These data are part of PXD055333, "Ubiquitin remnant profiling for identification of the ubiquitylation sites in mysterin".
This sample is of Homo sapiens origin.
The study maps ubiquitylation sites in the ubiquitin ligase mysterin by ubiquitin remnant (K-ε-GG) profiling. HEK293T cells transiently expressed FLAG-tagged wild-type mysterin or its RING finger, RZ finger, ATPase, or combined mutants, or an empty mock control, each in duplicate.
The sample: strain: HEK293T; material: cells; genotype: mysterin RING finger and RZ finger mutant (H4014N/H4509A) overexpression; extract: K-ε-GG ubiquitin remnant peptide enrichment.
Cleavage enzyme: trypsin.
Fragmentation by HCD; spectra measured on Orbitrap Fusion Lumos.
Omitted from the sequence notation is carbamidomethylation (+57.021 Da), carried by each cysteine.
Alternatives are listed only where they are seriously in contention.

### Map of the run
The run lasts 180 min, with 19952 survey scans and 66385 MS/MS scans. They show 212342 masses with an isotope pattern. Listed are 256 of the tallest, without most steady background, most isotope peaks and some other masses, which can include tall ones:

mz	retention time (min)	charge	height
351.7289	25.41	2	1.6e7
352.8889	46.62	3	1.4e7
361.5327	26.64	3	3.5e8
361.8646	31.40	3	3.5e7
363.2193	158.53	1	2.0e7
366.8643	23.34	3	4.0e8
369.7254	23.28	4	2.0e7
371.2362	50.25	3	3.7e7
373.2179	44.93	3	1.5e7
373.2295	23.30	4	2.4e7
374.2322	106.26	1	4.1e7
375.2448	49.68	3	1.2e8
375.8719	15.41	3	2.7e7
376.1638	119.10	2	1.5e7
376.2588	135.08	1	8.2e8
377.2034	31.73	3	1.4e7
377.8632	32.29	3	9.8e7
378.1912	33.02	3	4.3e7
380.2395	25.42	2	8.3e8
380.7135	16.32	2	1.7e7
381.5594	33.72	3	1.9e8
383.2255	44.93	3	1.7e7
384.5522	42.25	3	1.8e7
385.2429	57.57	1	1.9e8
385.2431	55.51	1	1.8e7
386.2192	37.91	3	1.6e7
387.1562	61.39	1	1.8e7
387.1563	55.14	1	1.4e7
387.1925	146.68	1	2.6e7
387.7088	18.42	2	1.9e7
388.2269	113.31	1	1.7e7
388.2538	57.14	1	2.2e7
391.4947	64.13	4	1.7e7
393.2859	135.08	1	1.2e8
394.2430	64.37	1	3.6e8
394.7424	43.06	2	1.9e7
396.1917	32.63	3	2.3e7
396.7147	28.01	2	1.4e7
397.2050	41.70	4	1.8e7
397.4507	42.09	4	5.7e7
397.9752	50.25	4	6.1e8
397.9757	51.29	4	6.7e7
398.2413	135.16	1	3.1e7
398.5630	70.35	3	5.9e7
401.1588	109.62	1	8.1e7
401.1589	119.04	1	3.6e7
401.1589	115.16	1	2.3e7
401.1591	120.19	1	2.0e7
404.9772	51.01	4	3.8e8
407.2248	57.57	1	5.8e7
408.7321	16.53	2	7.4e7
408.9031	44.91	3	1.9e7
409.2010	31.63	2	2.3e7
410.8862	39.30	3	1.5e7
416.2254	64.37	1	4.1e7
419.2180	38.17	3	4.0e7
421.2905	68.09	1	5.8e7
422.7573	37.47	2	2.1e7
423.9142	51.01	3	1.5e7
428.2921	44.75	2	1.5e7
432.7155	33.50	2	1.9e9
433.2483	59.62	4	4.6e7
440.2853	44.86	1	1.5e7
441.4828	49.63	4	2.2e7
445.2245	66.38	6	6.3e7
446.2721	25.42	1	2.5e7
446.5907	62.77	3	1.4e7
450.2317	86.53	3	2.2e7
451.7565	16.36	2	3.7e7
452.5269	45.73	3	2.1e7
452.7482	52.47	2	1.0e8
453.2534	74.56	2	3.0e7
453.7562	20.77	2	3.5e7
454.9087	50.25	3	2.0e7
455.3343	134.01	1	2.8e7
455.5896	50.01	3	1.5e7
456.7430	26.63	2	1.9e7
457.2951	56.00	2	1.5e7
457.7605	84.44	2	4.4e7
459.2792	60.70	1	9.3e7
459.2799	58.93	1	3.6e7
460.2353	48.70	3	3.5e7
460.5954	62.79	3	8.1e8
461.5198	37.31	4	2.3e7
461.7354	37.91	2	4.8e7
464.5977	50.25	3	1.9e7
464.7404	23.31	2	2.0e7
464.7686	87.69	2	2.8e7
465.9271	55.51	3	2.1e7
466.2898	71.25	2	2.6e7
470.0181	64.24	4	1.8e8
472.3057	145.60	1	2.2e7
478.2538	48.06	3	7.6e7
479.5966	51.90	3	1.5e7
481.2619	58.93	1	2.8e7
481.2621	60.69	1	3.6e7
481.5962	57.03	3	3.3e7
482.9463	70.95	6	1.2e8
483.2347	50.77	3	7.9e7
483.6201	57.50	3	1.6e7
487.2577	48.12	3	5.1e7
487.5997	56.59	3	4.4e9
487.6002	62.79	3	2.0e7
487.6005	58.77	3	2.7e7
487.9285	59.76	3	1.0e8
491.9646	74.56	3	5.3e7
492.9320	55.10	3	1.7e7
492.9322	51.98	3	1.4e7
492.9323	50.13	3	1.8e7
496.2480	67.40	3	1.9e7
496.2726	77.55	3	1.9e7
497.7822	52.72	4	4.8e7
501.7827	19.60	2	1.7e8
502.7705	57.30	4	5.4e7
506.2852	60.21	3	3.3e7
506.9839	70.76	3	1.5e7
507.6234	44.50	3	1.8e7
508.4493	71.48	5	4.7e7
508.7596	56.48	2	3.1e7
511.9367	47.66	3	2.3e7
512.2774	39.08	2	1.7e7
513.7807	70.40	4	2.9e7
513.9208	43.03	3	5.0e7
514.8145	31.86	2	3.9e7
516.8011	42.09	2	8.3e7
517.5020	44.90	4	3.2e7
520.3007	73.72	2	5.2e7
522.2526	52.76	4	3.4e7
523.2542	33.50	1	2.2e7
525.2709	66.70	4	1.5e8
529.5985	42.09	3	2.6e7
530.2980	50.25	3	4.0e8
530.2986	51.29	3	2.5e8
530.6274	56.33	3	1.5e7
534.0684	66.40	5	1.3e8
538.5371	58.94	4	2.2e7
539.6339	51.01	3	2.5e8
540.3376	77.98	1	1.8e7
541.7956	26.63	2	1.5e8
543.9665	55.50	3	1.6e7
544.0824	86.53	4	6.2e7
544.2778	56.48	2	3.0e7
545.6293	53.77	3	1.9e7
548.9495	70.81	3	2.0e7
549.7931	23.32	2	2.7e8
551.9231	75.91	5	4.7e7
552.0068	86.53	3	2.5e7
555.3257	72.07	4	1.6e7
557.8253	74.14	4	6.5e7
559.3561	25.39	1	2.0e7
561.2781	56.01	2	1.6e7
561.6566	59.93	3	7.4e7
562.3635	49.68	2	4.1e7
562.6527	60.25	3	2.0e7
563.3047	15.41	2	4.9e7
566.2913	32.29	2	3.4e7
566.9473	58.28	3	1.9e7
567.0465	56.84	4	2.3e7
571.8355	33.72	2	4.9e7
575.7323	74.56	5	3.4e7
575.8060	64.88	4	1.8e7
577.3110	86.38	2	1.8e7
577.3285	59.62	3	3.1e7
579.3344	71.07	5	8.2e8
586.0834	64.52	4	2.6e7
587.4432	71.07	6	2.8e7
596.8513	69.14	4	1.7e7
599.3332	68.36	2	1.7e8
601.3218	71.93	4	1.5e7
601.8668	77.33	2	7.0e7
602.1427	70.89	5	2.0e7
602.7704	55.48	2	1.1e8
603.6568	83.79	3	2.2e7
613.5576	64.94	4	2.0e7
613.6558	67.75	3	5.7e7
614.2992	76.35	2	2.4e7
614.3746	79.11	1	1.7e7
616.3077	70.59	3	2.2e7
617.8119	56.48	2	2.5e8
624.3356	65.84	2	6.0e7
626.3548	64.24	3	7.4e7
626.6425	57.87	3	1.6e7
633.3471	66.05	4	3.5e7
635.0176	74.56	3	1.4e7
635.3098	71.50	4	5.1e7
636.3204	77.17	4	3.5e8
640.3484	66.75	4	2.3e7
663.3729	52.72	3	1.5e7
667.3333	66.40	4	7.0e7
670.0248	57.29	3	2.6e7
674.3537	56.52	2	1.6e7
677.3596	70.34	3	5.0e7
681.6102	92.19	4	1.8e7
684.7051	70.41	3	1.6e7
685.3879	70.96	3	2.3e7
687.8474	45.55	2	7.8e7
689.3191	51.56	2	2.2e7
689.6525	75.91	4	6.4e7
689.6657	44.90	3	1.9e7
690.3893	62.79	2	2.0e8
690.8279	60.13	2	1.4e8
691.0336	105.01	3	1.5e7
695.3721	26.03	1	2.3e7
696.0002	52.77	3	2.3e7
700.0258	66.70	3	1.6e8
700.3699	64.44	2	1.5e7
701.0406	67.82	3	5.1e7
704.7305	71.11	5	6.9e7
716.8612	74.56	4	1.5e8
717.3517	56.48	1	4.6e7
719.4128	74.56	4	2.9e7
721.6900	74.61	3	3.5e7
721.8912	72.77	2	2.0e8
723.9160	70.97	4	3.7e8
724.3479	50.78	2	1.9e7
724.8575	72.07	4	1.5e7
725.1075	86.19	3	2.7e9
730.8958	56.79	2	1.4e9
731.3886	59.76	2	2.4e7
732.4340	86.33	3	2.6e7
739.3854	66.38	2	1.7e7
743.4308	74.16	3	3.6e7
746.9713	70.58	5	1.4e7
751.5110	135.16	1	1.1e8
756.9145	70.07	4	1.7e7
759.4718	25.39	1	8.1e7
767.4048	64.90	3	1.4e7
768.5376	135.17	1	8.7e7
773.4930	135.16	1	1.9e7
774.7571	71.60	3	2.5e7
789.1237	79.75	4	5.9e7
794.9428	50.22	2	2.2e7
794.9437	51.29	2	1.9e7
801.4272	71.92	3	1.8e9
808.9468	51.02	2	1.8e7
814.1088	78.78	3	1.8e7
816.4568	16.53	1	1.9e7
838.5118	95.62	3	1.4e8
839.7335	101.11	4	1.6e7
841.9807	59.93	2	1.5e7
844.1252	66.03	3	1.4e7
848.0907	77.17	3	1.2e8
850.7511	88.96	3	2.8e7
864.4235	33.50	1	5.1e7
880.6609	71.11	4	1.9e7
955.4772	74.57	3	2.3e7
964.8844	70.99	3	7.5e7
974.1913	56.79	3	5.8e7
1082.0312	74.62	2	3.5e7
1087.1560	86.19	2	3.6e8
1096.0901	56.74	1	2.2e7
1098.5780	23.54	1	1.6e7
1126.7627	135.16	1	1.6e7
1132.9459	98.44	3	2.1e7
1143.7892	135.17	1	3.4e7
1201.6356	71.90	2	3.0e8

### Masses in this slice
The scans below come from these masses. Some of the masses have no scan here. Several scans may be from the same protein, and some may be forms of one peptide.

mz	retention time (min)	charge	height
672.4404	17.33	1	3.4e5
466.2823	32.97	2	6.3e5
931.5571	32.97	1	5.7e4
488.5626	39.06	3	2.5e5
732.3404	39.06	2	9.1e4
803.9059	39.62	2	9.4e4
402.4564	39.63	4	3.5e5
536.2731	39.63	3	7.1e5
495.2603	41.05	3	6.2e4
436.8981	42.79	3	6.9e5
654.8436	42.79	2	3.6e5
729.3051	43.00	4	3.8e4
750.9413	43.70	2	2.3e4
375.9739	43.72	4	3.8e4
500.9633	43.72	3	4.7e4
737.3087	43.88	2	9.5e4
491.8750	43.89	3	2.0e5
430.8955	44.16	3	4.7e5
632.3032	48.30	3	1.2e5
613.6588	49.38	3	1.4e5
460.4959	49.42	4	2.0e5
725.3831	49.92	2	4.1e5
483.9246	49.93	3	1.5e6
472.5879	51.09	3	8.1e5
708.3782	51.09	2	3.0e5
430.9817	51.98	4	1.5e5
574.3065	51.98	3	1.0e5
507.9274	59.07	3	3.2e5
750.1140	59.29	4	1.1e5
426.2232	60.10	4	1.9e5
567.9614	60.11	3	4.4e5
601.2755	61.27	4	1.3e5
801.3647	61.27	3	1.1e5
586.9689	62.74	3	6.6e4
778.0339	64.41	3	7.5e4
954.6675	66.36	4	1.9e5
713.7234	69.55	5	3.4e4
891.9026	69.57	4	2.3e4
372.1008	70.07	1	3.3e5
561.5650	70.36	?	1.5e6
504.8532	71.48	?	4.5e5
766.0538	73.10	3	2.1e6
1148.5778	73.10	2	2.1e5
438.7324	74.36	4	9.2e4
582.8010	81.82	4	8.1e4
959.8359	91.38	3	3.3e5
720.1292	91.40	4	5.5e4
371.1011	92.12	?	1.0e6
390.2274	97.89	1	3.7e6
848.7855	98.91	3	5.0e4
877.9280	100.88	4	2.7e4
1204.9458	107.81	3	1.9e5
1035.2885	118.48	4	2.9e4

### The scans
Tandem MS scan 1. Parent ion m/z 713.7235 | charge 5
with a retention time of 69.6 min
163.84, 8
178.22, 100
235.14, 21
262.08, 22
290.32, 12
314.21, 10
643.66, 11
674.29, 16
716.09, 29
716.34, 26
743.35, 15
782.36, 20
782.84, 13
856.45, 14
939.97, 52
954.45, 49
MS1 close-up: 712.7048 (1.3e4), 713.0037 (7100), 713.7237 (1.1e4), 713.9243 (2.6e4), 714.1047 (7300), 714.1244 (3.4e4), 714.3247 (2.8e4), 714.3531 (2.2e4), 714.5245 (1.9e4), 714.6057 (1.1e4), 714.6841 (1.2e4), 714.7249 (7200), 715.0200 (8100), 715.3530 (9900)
Matched peaks:
m/z 674.29: y5
m/z 782.36: y13(2+)
m/z 954.45: y24(3+)
m/z 262.08: b2
Peptide: TCMDPVPSCGKVCGK[GG]PLPCGSLDFIHTCEK
Probability: 30%
Not ruled out: TCMDPVPSCGK[GG]VCGKPLPCGSLDFIHTCEK (prob. 25%)

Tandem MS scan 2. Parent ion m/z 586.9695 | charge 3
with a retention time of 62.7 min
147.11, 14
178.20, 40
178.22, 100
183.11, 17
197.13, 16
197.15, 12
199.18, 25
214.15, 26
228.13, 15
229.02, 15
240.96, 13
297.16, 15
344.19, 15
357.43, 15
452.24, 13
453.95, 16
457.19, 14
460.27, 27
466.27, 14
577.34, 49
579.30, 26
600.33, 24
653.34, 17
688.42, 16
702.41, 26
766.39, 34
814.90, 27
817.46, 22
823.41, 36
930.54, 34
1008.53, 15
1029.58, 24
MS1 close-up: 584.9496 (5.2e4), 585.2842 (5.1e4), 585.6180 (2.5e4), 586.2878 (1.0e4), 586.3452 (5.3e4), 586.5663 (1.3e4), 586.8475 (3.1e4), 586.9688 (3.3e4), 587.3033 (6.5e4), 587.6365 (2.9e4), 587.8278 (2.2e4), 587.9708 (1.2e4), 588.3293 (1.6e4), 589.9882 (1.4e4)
Matched peaks:
m/z 460.27: y3
m/z 702.41: y4
m/z 1029.58: y7
m/z 766.39: y11(2+)
m/z 823.41: y12(2+)
m/z 228.13: b2
m/z 814.90: y12-NH3(2+)
Peptide: LNYSDHDVIK[GG]WVR
Probability: 90%

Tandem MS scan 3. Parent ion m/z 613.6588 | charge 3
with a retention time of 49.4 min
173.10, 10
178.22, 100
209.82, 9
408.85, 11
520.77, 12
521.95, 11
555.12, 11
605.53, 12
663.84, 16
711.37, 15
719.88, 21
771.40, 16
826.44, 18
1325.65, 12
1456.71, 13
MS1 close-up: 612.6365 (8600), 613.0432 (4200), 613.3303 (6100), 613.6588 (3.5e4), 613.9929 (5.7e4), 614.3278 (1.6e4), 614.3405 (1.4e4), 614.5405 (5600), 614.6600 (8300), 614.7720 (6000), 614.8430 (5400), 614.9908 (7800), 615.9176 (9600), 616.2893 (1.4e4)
Matched peaks:
m/z 826.44: y7
m/z 520.77: y9(2+)
m/z 1325.65: y12
m/z 719.88: y13(2+)
m/z 711.37: y13-NH3(2+)
Peptide: ASK[GG]IGEVDVEQHTLAK
Probability: 90%

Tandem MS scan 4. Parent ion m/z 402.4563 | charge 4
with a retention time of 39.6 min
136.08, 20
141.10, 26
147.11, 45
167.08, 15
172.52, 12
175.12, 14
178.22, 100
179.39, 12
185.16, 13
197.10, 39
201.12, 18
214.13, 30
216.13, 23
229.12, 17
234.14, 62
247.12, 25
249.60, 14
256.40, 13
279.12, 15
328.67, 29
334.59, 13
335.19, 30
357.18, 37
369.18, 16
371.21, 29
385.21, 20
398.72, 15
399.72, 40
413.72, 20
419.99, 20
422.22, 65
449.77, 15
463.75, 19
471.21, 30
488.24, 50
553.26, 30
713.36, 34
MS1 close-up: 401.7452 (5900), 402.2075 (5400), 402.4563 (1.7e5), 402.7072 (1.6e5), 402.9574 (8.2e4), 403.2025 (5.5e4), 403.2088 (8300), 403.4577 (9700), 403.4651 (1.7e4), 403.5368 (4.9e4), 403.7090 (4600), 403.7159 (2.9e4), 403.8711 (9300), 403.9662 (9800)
Matched peaks:
m/z 147.11: y1
m/z 234.14: y2
m/z 335.19: y3
m/z 422.22: y4
m/z 553.26: y5
m/z 214.13: b2
m/z 471.21: b4
m/z 713.36: b5
m/z 357.18: b5(2+)
m/z 413.72: b6(2+)
m/z 216.13: y2-H2O
m/z 197.10: b2-NH3
m/z 201.12: internal-VE-CO
m/z 229.12: internal-VE
Peptide: GRPCK[GG]IVEMSTSK
Probability: 99%

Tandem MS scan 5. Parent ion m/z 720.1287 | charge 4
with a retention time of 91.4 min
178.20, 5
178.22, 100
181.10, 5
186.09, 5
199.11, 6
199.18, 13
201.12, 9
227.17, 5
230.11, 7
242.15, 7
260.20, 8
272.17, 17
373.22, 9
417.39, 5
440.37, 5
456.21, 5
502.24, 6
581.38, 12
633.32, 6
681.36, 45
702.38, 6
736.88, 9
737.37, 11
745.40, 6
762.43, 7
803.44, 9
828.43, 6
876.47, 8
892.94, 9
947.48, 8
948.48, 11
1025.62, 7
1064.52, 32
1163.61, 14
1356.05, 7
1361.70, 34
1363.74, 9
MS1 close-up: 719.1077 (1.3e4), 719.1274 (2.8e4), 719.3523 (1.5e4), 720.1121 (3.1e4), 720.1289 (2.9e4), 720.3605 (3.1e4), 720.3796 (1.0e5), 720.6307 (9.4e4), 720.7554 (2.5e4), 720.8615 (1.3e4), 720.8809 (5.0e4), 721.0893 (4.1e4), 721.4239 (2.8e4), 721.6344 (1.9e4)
Matched peaks:
m/z 272.17: y2
m/z 373.22: y3
m/z 762.43: y5
m/z 876.47: y6
m/z 1064.52: y8
m/z 1163.61: y9
m/z 1361.70: y11
m/z 681.36: y11(2+)
m/z 227.17: b2
m/z 633.32: b6
m/z 947.48: b9
m/z 745.40: y5-NH3
m/z 736.88: y12-NH3(2+)
m/z 199.18: a2
m/z 181.10: internal-PT-H2O
m/z 199.11: internal-PT
m/z 201.12: internal-SL
m/z 230.11: internal-TQ
m/z 242.15: internal-LQ
m/z 737.37: y12-NH3(2+) iso1
Peptide: LLDFGSLSNLQVTQPTVGMNFK[GG]TPR
Probability: 90%

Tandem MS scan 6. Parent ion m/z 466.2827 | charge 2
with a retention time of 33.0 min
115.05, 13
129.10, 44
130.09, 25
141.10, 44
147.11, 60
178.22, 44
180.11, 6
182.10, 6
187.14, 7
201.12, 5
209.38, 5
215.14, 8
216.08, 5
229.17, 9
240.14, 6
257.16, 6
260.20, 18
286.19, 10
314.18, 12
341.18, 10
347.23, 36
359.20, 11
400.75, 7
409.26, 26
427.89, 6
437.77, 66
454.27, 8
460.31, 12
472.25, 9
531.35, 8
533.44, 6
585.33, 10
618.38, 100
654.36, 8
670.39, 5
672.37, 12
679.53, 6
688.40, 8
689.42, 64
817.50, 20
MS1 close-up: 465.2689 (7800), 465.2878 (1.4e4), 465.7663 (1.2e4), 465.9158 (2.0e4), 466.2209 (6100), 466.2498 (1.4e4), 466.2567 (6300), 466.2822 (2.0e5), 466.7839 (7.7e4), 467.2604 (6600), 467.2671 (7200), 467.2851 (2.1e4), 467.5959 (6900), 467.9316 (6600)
Matched peaks:
m/z 147.11: y1
m/z 260.20: y2
m/z 347.23: y3
m/z 460.31: y4
m/z 531.35: y5
m/z 618.38: y6
m/z 689.42: y7
m/z 314.18: b2
m/z 472.25: b4
m/z 585.33: b5
m/z 672.37: b6
m/z 129.10: y1-H2O
m/z 130.09: y1-NH3
m/z 654.36: b6-H2O
m/z 286.19: a2
m/z 201.12: internal-IS
m/z 359.20: internal-SAIS
Peptide: K[GG]ASAISIK
Probability: 99%

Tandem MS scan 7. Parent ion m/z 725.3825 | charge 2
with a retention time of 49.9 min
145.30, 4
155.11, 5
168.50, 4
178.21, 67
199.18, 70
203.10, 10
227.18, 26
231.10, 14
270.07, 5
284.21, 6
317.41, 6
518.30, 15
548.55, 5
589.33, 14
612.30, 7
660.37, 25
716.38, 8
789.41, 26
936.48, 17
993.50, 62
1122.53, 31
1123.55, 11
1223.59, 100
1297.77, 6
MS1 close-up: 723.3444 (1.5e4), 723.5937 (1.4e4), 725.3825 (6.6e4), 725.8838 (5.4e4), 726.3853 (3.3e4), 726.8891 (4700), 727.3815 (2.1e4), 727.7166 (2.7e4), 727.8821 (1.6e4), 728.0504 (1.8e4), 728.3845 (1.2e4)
Matched peaks:
m/z 518.30: y3
m/z 589.33: y4
m/z 660.37: y5
m/z 789.41: y6
m/z 936.48: y7
m/z 993.50: y8
m/z 1122.53: y9
m/z 1223.59: y10
m/z 612.30: y10(2+)
m/z 227.18: b2
m/z 199.18: a2
m/z 716.38: prec-H2O(2+)
m/z 203.10: internal-TE-CO
m/z 231.10: internal-TE
Peptide: IITEGFEAAK[GG]EK
Probability: 90%
Not ruled out: IITEGFEAAKEK[GG] (prob. 10%)

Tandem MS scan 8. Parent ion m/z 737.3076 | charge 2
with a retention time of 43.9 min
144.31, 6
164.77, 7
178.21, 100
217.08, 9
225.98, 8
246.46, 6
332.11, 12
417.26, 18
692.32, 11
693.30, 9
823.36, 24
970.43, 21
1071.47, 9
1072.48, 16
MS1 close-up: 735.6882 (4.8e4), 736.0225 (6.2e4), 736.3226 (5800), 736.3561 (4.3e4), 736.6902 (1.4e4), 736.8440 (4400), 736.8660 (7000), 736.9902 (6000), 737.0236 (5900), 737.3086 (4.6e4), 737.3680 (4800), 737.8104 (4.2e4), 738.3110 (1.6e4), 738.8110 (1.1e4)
Matched peaks:
m/z 417.26: y2
m/z 692.32: y4
m/z 823.36: y5
m/z 970.43: y6
m/z 1071.47: y7
m/z 217.08: b2
m/z 332.11: b3
Peptide: SEDATFMCDK[GG]R
Probability: 99%

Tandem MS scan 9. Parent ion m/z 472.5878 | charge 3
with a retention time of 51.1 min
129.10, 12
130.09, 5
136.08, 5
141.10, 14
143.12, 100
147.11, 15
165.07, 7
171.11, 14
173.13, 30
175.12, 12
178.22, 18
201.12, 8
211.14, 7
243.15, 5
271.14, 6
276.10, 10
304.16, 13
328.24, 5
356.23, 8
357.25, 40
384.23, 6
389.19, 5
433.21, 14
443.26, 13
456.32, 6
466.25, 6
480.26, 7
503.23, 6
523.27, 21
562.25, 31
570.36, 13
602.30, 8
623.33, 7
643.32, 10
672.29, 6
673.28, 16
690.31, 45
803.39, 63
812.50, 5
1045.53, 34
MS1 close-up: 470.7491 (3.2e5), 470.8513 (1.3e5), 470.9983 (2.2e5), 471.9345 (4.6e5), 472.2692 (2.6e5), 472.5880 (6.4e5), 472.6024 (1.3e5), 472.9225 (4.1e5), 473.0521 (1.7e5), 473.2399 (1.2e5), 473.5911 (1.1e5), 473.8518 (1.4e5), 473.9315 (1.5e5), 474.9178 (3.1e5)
Matched peaks:
m/z 175.12: y1
m/z 304.16: y2
m/z 433.21: y3
m/z 562.25: y4
m/z 690.31: y5
m/z 803.39: y6
m/z 1045.53: y7
m/z 523.27: y7(2+)
m/z 623.33: y9(2+)
m/z 171.11: b2
m/z 672.29: y5-H2O
m/z 673.28: y5-NH3
m/z 143.12: a2
m/z 173.13: internal-IS-CO
m/z 201.12: internal-IS
m/z 328.24: internal-IK[GG]-CO
m/z 356.23: internal-IK[GG]
m/z 443.26: internal-SIK[GG]
Peptide: GISIK[GG]LQEEER
Probability: 99%

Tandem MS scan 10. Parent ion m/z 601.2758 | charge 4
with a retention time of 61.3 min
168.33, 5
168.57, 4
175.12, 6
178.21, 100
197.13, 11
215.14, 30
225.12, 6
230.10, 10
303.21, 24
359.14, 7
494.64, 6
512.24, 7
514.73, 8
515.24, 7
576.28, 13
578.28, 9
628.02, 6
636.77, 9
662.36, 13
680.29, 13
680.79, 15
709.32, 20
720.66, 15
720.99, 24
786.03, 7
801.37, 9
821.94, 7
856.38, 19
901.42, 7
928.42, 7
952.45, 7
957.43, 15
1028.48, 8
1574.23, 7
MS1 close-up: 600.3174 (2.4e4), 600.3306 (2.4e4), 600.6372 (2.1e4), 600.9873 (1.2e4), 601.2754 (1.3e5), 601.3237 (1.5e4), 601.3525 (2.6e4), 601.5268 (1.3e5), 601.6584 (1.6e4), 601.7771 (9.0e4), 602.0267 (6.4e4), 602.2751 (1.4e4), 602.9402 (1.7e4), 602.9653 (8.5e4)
Matched peaks:
m/z 175.12: y1
m/z 303.21: y2
m/z 578.28: y4
m/z 709.32: y5
m/z 856.38: y6
m/z 957.43: y7
m/z 1028.48: y8
m/z 514.73: y8(2+)
m/z 636.77: y10(2+)
m/z 680.29: y11(2+)
m/z 901.42: y14(2+)
m/z 720.66: y17(3+)
m/z 801.37: b7
m/z 225.12: b2-H2O
m/z 215.14: a2
m/z 359.14: internal-PCT
m/z 680.79: y11(2+) iso1
m/z 720.99: y17(3+) iso1
Peptide: ELPCTSLK[GG]SEDATFMCDKR
Probability: 99%

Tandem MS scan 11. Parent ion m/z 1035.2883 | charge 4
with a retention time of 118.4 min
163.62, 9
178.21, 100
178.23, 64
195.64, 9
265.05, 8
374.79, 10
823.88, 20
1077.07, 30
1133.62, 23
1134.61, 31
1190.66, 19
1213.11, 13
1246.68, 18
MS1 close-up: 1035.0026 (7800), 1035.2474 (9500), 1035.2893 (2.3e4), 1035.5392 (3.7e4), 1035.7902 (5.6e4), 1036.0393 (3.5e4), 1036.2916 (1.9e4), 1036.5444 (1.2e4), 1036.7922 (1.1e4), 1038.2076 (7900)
Matched peaks:
m/z 1077.07: y18(2+)
m/z 1133.62: y19(2+)
m/z 1246.68: y21(2+)
Peptide: VATAQDDITGDGTTSNVLIIGELLK[GG]QADLYISEGLHPR
Probability: 60%

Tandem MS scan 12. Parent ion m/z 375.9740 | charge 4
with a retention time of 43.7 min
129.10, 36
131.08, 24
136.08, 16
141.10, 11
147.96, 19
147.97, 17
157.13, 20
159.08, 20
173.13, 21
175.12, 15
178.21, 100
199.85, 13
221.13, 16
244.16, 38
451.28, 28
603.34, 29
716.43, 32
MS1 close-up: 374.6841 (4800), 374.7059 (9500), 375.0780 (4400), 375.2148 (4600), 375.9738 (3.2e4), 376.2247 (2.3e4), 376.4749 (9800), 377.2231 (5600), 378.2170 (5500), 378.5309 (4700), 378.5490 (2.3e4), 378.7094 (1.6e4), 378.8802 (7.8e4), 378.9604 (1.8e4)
Matched peaks:
m/z 244.16: y2
m/z 603.34: y6
m/z 716.43: y7
m/z 159.08: b2
m/z 129.10: y1-H2O
m/z 131.08: a2
Peptide: ASAISIK[GG]LGSSKPK
Probability: 90%

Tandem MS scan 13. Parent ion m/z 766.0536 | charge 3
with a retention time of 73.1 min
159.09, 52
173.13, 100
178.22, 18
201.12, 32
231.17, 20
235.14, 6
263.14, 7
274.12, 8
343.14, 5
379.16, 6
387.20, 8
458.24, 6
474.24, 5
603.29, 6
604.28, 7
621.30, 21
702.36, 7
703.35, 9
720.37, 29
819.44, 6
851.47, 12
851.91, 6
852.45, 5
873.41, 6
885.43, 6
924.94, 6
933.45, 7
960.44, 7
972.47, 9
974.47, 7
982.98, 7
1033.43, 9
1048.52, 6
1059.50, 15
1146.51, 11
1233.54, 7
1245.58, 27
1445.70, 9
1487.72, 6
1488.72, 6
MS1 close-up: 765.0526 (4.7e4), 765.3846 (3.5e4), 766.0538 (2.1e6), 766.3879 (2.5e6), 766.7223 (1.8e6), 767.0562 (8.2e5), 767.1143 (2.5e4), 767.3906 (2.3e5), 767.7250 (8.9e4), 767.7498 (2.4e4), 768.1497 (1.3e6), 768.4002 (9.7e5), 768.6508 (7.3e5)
Matched peaks:
m/z 231.17: y2
m/z 851.47: y6
m/z 1048.52: y17(2+)
m/z 201.12: b2
m/z 387.20: b3
m/z 474.24: b4
m/z 1233.54: b11
m/z 1445.70: b13
m/z 173.13: a2
m/z 235.14: internal-YV-CO
m/z 263.14: internal-YV
m/z 274.12: internal-WS
m/z 379.16: internal-NTY
m/z 458.24: internal-K[GG]NT
m/z 621.30: internal-K[GG]NTY
m/z 159.09: immonium W
Peptide: TVWSSGDDKEQLVK[GG]NTYVL
Probability: 90%

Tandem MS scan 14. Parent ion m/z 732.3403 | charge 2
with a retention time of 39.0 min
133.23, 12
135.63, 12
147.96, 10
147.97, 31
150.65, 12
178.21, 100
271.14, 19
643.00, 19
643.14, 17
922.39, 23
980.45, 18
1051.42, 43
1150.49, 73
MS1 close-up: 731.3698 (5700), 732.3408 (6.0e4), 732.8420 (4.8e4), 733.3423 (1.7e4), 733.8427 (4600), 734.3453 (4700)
Matched peaks:
m/z 922.39: y7
m/z 1051.42: y8
m/z 1150.49: y9
Peptide: AK[GG]VELQCECGR
Probability: 90%

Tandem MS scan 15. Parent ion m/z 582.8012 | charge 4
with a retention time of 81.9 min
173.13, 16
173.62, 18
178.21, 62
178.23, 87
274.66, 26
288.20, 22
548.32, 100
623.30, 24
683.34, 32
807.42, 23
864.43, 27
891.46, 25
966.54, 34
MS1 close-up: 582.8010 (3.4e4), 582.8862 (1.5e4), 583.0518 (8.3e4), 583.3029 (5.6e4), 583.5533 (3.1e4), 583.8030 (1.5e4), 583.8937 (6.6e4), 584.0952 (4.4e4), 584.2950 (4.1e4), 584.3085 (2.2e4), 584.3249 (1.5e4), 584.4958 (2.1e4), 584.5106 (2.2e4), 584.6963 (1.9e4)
Matched peaks:
m/z 288.20: y2
m/z 548.32: y4
m/z 274.66: y4(2+)
m/z 891.46: y7
m/z 683.34: y11(2+)
m/z 623.30: b5
m/z 807.42: b7
m/z 864.43: b8
Peptide: WAHLDIAGVMTNKDEVPYLR
Probability: 90%

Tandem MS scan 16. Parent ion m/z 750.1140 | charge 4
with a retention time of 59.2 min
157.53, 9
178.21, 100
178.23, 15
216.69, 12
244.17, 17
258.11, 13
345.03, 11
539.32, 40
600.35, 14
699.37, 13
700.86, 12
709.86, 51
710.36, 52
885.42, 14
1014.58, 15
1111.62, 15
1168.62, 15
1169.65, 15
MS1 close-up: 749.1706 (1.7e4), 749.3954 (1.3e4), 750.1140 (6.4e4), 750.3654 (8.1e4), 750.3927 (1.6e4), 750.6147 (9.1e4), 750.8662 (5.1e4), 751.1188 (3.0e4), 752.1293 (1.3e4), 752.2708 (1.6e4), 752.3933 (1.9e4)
Matched peaks:
m/z 244.17: y2
m/z 539.32: y5
m/z 1014.58: y9
m/z 1111.62: y10
m/z 1168.62: y11
m/z 885.42: y16(2+)
m/z 258.11: internal-GAE
Peptide: K[GG]EQTLQGAEEDEDLEGPPSYKPPTPK
Probability: 60%

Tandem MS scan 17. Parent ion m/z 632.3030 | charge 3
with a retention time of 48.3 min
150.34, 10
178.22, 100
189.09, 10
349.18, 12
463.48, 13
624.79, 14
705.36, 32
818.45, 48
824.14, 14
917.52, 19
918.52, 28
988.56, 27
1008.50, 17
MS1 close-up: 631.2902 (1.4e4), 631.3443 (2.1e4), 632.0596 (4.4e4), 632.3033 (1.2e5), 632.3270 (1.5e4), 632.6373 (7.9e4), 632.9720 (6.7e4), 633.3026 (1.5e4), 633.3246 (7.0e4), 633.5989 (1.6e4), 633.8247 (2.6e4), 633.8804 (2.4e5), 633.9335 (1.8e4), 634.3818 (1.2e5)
Matched peaks:
m/z 349.18: y3
m/z 705.36: y5
m/z 818.45: y6
m/z 917.52: y7
m/z 988.56: y8
m/z 189.09: b2
Peptide: STCDSENLAVINK[GG]SSR
Probability: 90%

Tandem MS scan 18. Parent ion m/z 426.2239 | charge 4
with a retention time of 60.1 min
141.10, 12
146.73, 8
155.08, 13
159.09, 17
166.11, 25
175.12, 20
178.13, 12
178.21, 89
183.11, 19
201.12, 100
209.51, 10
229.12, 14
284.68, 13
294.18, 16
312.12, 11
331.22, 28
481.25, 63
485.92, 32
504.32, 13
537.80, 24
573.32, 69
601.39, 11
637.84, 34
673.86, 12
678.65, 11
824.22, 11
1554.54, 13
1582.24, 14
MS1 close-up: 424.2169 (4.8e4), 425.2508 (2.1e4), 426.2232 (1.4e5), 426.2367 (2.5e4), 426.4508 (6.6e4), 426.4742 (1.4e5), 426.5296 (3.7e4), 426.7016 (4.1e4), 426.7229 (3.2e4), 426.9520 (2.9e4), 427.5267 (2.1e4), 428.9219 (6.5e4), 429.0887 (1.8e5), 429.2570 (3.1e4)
Matched peaks:
m/z 175.12: y1
m/z 331.22: y2
m/z 166.11: y2(2+)
m/z 481.25: y6(2+)
m/z 537.80: y7(2+)
m/z 573.32: y8(2+)
m/z 637.84: y9(2+)
m/z 229.12: b2
m/z 201.12: a2
Peptide: DLQAEALCK[GG]LDRR
Probability: 99%

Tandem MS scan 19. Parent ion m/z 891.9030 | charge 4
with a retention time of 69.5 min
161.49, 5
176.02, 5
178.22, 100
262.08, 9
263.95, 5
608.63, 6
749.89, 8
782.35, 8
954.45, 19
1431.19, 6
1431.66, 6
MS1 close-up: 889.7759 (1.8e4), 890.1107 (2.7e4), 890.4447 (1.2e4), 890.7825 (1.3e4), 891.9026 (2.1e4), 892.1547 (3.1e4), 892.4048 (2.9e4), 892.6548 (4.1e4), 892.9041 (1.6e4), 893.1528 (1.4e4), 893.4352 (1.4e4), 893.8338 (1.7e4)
Matched peaks:
m/z 782.35: y13(2+)
m/z 1431.19: y24(2+)
m/z 954.45: y24(3+)
m/z 262.08: b2
Peptide: TCMDPVPSCGKVCGK[GG]PLPCGSLDFIHTCEK
Probability: 30%
Not ruled out: TCMDPVPSCGK[GG]VCGKPLPCGSLDFIHTCEK (prob. 30%)

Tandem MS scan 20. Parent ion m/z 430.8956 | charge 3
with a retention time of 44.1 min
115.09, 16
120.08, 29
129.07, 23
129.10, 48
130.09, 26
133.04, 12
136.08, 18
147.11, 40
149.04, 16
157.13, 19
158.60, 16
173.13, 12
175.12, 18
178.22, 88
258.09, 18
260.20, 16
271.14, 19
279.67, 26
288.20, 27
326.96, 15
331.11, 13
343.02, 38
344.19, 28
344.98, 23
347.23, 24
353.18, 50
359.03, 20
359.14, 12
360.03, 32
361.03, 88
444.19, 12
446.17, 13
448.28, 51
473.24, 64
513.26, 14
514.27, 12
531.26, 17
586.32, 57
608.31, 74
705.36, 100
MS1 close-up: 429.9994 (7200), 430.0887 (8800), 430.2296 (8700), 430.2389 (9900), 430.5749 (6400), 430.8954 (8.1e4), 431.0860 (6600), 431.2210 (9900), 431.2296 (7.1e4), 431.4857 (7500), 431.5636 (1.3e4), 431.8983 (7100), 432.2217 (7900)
Matched peaks:
m/z 147.11: y1
m/z 260.20: y2
m/z 347.23: y3
m/z 448.28: y4
m/z 608.31: y5
m/z 705.36: y6
m/z 353.18: y6(2+)
m/z 344.19: b2
m/z 473.24: b3
m/z 586.32: b4
m/z 129.10: y1-H2O
m/z 130.09: y1-NH3
m/z 258.09: internal-PC
m/z 359.14: internal-PCT
m/z 446.17: internal-PCTS
m/z 133.04: immonium C(cam)
Peptide: TK[GG]ELPCTSLK
Probability: 99%

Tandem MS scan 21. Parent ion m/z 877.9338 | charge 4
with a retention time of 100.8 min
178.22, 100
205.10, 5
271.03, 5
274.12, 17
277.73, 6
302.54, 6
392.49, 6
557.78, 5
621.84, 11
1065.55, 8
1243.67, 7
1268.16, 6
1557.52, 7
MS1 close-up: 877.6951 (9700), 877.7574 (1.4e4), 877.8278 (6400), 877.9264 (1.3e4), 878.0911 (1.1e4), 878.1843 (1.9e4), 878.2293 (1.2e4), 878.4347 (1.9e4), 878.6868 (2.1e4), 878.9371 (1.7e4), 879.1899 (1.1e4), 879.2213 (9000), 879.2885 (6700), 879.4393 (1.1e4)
Matched peaks:
m/z 621.84: y10(2+)
m/z 1065.55: y18(2+)
m/z 274.12: b2
Peptide: SWIEEQAMGSFLSVAK[GG]GSDEPPVFLEIHYK
Probability: 60%

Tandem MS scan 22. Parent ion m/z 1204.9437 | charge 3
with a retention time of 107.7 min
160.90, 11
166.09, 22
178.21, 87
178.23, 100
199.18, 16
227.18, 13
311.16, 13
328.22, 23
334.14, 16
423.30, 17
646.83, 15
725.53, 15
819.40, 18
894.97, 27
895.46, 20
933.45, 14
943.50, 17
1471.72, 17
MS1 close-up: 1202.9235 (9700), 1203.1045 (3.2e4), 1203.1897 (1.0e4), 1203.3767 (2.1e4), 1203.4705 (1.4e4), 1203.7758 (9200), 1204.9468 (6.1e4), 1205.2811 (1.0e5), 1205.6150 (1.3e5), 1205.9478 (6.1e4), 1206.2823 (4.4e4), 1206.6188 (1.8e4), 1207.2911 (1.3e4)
Matched peaks:
m/z 166.09: y1
m/z 227.18: b2
m/z 328.22: b3
m/z 943.50: b9
m/z 334.14: y3-H2O
m/z 423.30: b4-H2O
m/z 199.18: a2
Peptide: IITITGTQDQIQNAQYLLQNSVK[GG]QYADVEGF
Probability: 60%

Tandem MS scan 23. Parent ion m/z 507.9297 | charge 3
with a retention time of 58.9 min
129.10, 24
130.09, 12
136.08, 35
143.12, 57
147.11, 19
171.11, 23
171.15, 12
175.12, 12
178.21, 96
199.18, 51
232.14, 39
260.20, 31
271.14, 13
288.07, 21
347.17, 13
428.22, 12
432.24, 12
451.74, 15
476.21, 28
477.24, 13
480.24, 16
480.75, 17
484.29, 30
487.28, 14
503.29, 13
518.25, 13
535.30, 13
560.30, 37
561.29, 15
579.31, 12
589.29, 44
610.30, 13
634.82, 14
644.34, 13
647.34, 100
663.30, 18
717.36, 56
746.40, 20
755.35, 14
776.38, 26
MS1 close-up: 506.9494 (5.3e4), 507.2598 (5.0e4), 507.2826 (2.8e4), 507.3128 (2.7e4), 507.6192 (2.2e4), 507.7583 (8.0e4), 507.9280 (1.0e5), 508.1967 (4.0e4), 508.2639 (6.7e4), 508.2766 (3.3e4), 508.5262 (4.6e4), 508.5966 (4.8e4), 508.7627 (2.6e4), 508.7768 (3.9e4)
Matched peaks:
m/z 147.11: y1
m/z 260.20: y2
m/z 432.24: y4
m/z 503.29: y5
m/z 560.30: y6
m/z 647.34: y7
m/z 746.40: y8
m/z 663.30: b5
m/z 776.38: b6
m/z 129.10: y1-H2O
m/z 130.09: y1-NH3
Peptide: GTMK[GG]MLVSGAGDIK
Probability: 99%

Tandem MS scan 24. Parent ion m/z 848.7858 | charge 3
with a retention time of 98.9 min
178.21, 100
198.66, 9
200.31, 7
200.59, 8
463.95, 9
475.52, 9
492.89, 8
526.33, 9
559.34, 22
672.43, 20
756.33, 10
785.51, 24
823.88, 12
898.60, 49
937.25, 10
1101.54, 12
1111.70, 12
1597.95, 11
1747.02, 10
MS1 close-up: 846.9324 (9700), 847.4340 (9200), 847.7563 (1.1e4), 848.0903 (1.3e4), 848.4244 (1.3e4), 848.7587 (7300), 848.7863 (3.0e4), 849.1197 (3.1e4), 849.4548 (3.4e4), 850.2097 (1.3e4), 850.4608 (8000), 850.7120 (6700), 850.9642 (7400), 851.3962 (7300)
Matched peaks:
m/z 559.34: y5
m/z 672.43: y6
m/z 785.51: y7
m/z 898.60: y8
m/z 1111.70: y10
Peptide: VATAQDDITGDGTTSNVLIIGELLK
Probability: 60%

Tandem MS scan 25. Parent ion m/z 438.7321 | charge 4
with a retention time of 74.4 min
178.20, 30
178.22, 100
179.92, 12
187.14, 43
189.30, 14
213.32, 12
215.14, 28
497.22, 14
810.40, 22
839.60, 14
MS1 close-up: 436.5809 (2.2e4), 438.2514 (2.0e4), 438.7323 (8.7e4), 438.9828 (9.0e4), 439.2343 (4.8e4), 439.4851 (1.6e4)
Matched peaks:
m/z 497.22: y4
m/z 810.40: y6
m/z 215.14: b2
m/z 187.14: a2
Peptide: TLISDIEAVK[GG]AGHHF
Probability: 60%

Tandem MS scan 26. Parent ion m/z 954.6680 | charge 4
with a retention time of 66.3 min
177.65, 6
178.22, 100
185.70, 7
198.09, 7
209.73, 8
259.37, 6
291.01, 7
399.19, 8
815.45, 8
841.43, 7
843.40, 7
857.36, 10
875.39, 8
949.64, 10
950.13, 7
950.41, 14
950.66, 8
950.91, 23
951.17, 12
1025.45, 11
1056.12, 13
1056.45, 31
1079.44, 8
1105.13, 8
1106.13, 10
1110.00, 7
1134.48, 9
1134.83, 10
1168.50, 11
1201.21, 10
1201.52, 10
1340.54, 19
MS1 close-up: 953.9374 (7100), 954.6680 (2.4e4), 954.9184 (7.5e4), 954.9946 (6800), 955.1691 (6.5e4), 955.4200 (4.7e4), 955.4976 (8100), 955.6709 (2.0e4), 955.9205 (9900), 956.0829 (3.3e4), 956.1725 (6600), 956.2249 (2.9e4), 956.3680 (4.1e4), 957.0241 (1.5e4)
Matched peaks:
m/z 950.41: y6
m/z 1079.44: y7
m/z 1340.54: y10
m/z 1056.12: y26(3+)
m/z 1105.13: y27(3+)
m/z 198.09: b2-H2O
m/z 399.19: b4-NH3
m/z 875.39: b16-H2O(2+)
m/z 1056.45: y26(3+) iso1
Peptide: QSVTSFPDADAFHHQVHDDDLLSSSEEECK[GG]DR
Probability: 60%

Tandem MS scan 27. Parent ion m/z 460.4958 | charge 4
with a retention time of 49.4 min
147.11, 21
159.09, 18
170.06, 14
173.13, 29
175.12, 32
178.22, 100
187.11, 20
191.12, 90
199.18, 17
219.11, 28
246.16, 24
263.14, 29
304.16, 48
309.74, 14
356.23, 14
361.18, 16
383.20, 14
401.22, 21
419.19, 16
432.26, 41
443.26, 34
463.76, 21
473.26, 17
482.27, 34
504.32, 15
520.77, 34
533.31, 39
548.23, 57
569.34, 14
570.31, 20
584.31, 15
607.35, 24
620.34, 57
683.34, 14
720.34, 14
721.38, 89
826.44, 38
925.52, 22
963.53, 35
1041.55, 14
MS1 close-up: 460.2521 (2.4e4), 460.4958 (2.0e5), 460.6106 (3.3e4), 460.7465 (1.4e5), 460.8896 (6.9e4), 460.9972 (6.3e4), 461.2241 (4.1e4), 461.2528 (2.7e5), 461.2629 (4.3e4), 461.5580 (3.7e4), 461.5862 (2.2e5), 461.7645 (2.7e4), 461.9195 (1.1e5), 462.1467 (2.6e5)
Matched peaks:
m/z 147.11: y1
m/z 569.34: y5
m/z 826.44: y7
m/z 925.52: y8
m/z 520.77: y9(2+)
m/z 570.31: y10(2+)
m/z 401.22: b3
m/z 383.20: b3-H2O
m/z 683.34: b6-NH3
Peptide: ASK[GG]IGEVDVEQHTLAK
Probability: 90%

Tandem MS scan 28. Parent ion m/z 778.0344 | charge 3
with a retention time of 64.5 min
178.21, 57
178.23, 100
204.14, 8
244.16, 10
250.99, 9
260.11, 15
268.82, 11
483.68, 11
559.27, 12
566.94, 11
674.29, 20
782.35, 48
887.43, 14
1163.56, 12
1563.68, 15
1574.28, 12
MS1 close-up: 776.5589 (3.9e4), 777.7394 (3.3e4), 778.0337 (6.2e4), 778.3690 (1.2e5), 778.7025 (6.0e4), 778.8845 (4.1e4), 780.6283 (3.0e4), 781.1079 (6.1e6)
Matched peaks:
m/z 674.29: y5
m/z 1563.68: y13
m/z 782.35: y13(2+)
m/z 887.43: y15(2+)
m/z 260.11: b2
m/z 559.27: b4
Peptide: VCGK[GG]PLPCGSLDFIHTCEK
Probability: 60%

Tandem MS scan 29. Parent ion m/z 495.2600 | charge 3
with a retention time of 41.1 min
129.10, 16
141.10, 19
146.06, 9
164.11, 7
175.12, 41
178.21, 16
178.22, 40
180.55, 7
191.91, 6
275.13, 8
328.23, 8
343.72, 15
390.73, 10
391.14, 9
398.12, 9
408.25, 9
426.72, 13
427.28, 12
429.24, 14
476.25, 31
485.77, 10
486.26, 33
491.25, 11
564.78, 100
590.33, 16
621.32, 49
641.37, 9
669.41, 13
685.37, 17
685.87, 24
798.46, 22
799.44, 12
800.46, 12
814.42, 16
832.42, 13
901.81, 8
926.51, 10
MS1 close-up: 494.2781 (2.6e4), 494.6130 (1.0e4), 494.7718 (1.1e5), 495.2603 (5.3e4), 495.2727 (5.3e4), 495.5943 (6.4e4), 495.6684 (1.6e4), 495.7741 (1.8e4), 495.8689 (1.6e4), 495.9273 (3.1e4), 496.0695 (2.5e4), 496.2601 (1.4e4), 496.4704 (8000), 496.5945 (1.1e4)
Matched peaks:
m/z 175.12: y1
m/z 426.72: y6(2+)
m/z 491.25: y7(2+)
m/z 564.78: y8(2+)
m/z 621.32: y9(2+)
m/z 328.23: a2
Peptide: K[GG]IFEYETQRR
Probability: 95%

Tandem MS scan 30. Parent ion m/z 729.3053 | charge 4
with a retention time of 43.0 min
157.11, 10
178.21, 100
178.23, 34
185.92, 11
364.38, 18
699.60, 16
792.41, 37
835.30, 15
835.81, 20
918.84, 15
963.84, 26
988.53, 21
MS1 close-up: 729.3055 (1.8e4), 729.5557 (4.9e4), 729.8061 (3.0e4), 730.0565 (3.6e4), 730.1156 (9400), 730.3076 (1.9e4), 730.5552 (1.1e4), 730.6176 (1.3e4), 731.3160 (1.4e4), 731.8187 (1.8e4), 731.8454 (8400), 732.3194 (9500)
Matched peaks:
m/z 792.41: y6
m/z 988.53: y8
m/z 835.30: b15(2+)
m/z 963.84: b17(2+)
m/z 835.81: b15(2+) iso1
Peptide: ADCGHPCMAPCHTSSPCPVTACK[GG]AK
Probability: 50%
Not ruled out: ADCGHPCMAPCHTSSPCPVTACKAK[GG] (prob. 10%)

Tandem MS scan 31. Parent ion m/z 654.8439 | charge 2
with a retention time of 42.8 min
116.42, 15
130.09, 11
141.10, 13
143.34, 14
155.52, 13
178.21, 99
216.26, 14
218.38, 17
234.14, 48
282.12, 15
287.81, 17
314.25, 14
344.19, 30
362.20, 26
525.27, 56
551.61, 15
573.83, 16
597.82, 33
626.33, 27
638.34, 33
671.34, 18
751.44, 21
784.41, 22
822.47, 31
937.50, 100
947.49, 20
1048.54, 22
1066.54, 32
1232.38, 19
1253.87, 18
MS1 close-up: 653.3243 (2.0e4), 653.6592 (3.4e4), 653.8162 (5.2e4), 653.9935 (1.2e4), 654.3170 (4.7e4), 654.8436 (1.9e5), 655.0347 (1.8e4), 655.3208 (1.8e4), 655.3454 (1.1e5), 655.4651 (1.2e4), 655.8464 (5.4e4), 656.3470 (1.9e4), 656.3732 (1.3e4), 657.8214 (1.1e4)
Matched peaks:
m/z 234.14: y2
m/z 362.20: y3
m/z 525.27: y4
m/z 638.34: y5
m/z 751.44: y6
m/z 822.47: y7
m/z 937.50: y8
m/z 1066.54: y9
m/z 671.34: b5
m/z 784.41: b6
m/z 947.49: b7
m/z 130.09: y1-NH3
m/z 1048.54: y9-H2O
m/z 344.19: a2
Peptide: K[GG]EDALLYQSK
Probability: 99%

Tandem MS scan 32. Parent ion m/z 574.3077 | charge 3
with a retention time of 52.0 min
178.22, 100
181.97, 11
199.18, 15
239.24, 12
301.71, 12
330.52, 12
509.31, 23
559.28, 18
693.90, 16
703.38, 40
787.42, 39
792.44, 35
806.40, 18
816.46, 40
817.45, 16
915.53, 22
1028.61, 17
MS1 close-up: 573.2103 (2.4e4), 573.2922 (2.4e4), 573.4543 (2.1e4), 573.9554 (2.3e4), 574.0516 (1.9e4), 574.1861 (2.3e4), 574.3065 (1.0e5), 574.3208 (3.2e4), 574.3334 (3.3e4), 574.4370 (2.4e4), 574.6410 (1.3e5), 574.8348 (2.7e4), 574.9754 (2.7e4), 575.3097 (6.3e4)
Matched peaks:
m/z 703.38: y5
m/z 816.46: y6
m/z 915.53: y7
m/z 1028.61: y8
m/z 787.42: y13(2+)
m/z 806.40: b7
Peptide: FGMNDKIVIEK[GG]QGK
Probability: 90%

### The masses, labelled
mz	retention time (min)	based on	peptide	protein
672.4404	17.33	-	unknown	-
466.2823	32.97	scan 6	K[GG]ASAISIK	PCNP
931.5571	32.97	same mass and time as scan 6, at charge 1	K[GG]ASAISIK	PCNP
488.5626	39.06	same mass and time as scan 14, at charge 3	AK[GG]VELQCECGR	NFX1
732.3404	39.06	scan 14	AK[GG]VELQCECGR	NFX1
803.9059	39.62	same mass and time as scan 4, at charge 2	GRPCK[GG]IVEMSTSK	EIF5A (or a close relative)
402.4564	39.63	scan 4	GRPCK[GG]IVEMSTSK	EIF5A (or a close relative)
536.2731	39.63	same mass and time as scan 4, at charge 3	GRPCK[GG]IVEMSTSK	EIF5A (or a close relative)
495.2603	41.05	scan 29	K[GG]IFEYETQRR	EMD
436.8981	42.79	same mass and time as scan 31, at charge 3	K[GG]EDALLYQSK	EMD
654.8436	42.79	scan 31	K[GG]EDALLYQSK	EMD
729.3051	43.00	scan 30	ADCGHPCMAPCHTSSPCPVTACK[GG]AK (uncertain)	NFX1, if the peptide is right
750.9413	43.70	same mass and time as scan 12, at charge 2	ASAISIK[GG]LGSSKPK	PCNP
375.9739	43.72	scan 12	ASAISIK[GG]LGSSKPK	PCNP
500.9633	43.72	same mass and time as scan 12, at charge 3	ASAISIK[GG]LGSSKPK	PCNP
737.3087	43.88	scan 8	SEDATFMCDK[GG]R	NFX1
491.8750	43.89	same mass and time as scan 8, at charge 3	SEDATFMCDK[GG]R	NFX1
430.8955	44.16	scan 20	TK[GG]ELPCTSLK	NFX1
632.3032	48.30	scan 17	STCDSENLAVINK[GG]SSR	NFX1
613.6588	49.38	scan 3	ASK[GG]IGEVDVEQHTLAK	CCNB1
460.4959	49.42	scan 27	ASK[GG]IGEVDVEQHTLAK	CCNB1
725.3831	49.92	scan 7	IITEGFEAAK[GG]EK (site uncertain)	CCT6A
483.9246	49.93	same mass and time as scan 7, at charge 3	IITEGFEAAK[GG]EK (site uncertain)	CCT6A
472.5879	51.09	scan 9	GISIK[GG]LQEEER	RPS17
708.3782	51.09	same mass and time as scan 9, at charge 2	GISIK[GG]LQEEER	RPS17
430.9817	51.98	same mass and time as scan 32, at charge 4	FGMNDKIVIEK[GG]QGK	AP2M1
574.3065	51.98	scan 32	FGMNDKIVIEK[GG]QGK	AP2M1
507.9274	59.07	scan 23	GTMK[GG]MLVSGAGDIK	CCT6A (or a close relative)
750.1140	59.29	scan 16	K[GG]EQTLQGAEEDEDLEGPPSYKPPTPK (uncertain)	NECTIN2, if the peptide is right
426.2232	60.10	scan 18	DLQAEALCK[GG]LDRR	BAG1
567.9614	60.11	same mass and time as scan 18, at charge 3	DLQAEALCK[GG]LDRR	BAG1
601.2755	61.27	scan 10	ELPCTSLK[GG]SEDATFMCDKR	NFX1
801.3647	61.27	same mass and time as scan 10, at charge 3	ELPCTSLK[GG]SEDATFMCDKR	NFX1
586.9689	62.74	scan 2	LNYSDHDVIK[GG]WVR	AP2M1
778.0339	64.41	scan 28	VCGK[GG]PLPCGSLDFIHTCEK (uncertain)	NFX1, if the peptide is right
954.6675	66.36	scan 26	QSVTSFPDADAFHHQVHDDDLLSSSEEECK[GG]DR (uncertain)	EMD, if the peptide is right
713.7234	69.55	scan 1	TCMDPVPSCGKVCGK[GG]PLPCGSLDFIHTCEK (only a guess)	NFX1, if the peptide is right
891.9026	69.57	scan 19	TCMDPVPSCGKVCGK[GG]PLPCGSLDFIHTCEK (only a guess)	NFX1, if the peptide is right
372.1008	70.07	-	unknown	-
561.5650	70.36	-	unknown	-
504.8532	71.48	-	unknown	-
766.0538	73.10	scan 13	TVWSSGDDKEQLVK[GG]NTYVL	SPINT2
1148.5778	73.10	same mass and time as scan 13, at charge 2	TVWSSGDDKEQLVK[GG]NTYVL	SPINT2
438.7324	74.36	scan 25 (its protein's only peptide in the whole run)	TLISDIEAVK[GG]AGHHF (uncertain)	TSPAN14, if the peptide is right (rests on one peptide)
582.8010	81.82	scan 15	WAHLDIAGVMTNKDEVPYLR	LAP3
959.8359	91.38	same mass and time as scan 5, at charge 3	LLDFGSLSNLQVTQPTVGMNFK[GG]TPR	RPS17
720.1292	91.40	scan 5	LLDFGSLSNLQVTQPTVGMNFK[GG]TPR	RPS17
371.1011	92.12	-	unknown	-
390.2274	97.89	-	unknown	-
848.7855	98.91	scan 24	VATAQDDITGDGTTSNVLIIGELLK (uncertain)	CCT6A, if the peptide is right
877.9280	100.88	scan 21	SWIEEQAMGSFLSVAK[GG]GSDEPPVFLEIHYK (uncertain)	LAP3, if the peptide is right
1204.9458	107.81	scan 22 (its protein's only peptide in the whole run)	IITITGTQDQIQNAQYLLQNSVK[GG]QYADVEGF (uncertain)	HNRNPK (or a close relative), if the peptide is right (rests on one peptide)
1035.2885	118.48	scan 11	VATAQDDITGDGTTSNVLIIGELLK[GG]QADLYISEGLHPR (uncertain)	CCT6A, if the peptide is right

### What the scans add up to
- Scans 2 and 32: 2 peptides of AP-2 complex subunit mu (AP2M1, Q96CW1). These scans cover residues 214-227 and 411-423 of its 435 residues.
- Scans 5 and 9: 2 peptides of Small ribosomal subunit protein eS17 (RPS17, P08708). These scans cover residues 68-78 and 108-132 of its 135 residues.
- Scans 6 and 12: 2 peptides of PEST proteolytic signal-containing nuclear protein (PCNP, Q8WW12). These scans cover residues 82-96 of its 178 residues.
- Scans 7 and 23: 2 peptides of T-complex protein 1 subunit zeta (CCT6A, P40227). These scans cover residues 42-55 and 118-129 of its 531 residues. 1 of the peptides could also come from a close relative. Scans 11 and 24 may belong here too.
- Scans 8, 10, 14, 17 and 20: 5 peptides of Transcriptional repressor NF-X1 (NFX1, Q12986). These scans cover residues 293-308, 667-687 and 884-894 of its 1120 residues. Scans 1, 19, 28 and 30 may belong here too.
- Scans 29 and 31: 2 peptides of Emerin (EMD, P50402). These scans cover residues 37-46 and 79-88 of its 254 residues. Scan 26 may belong here too.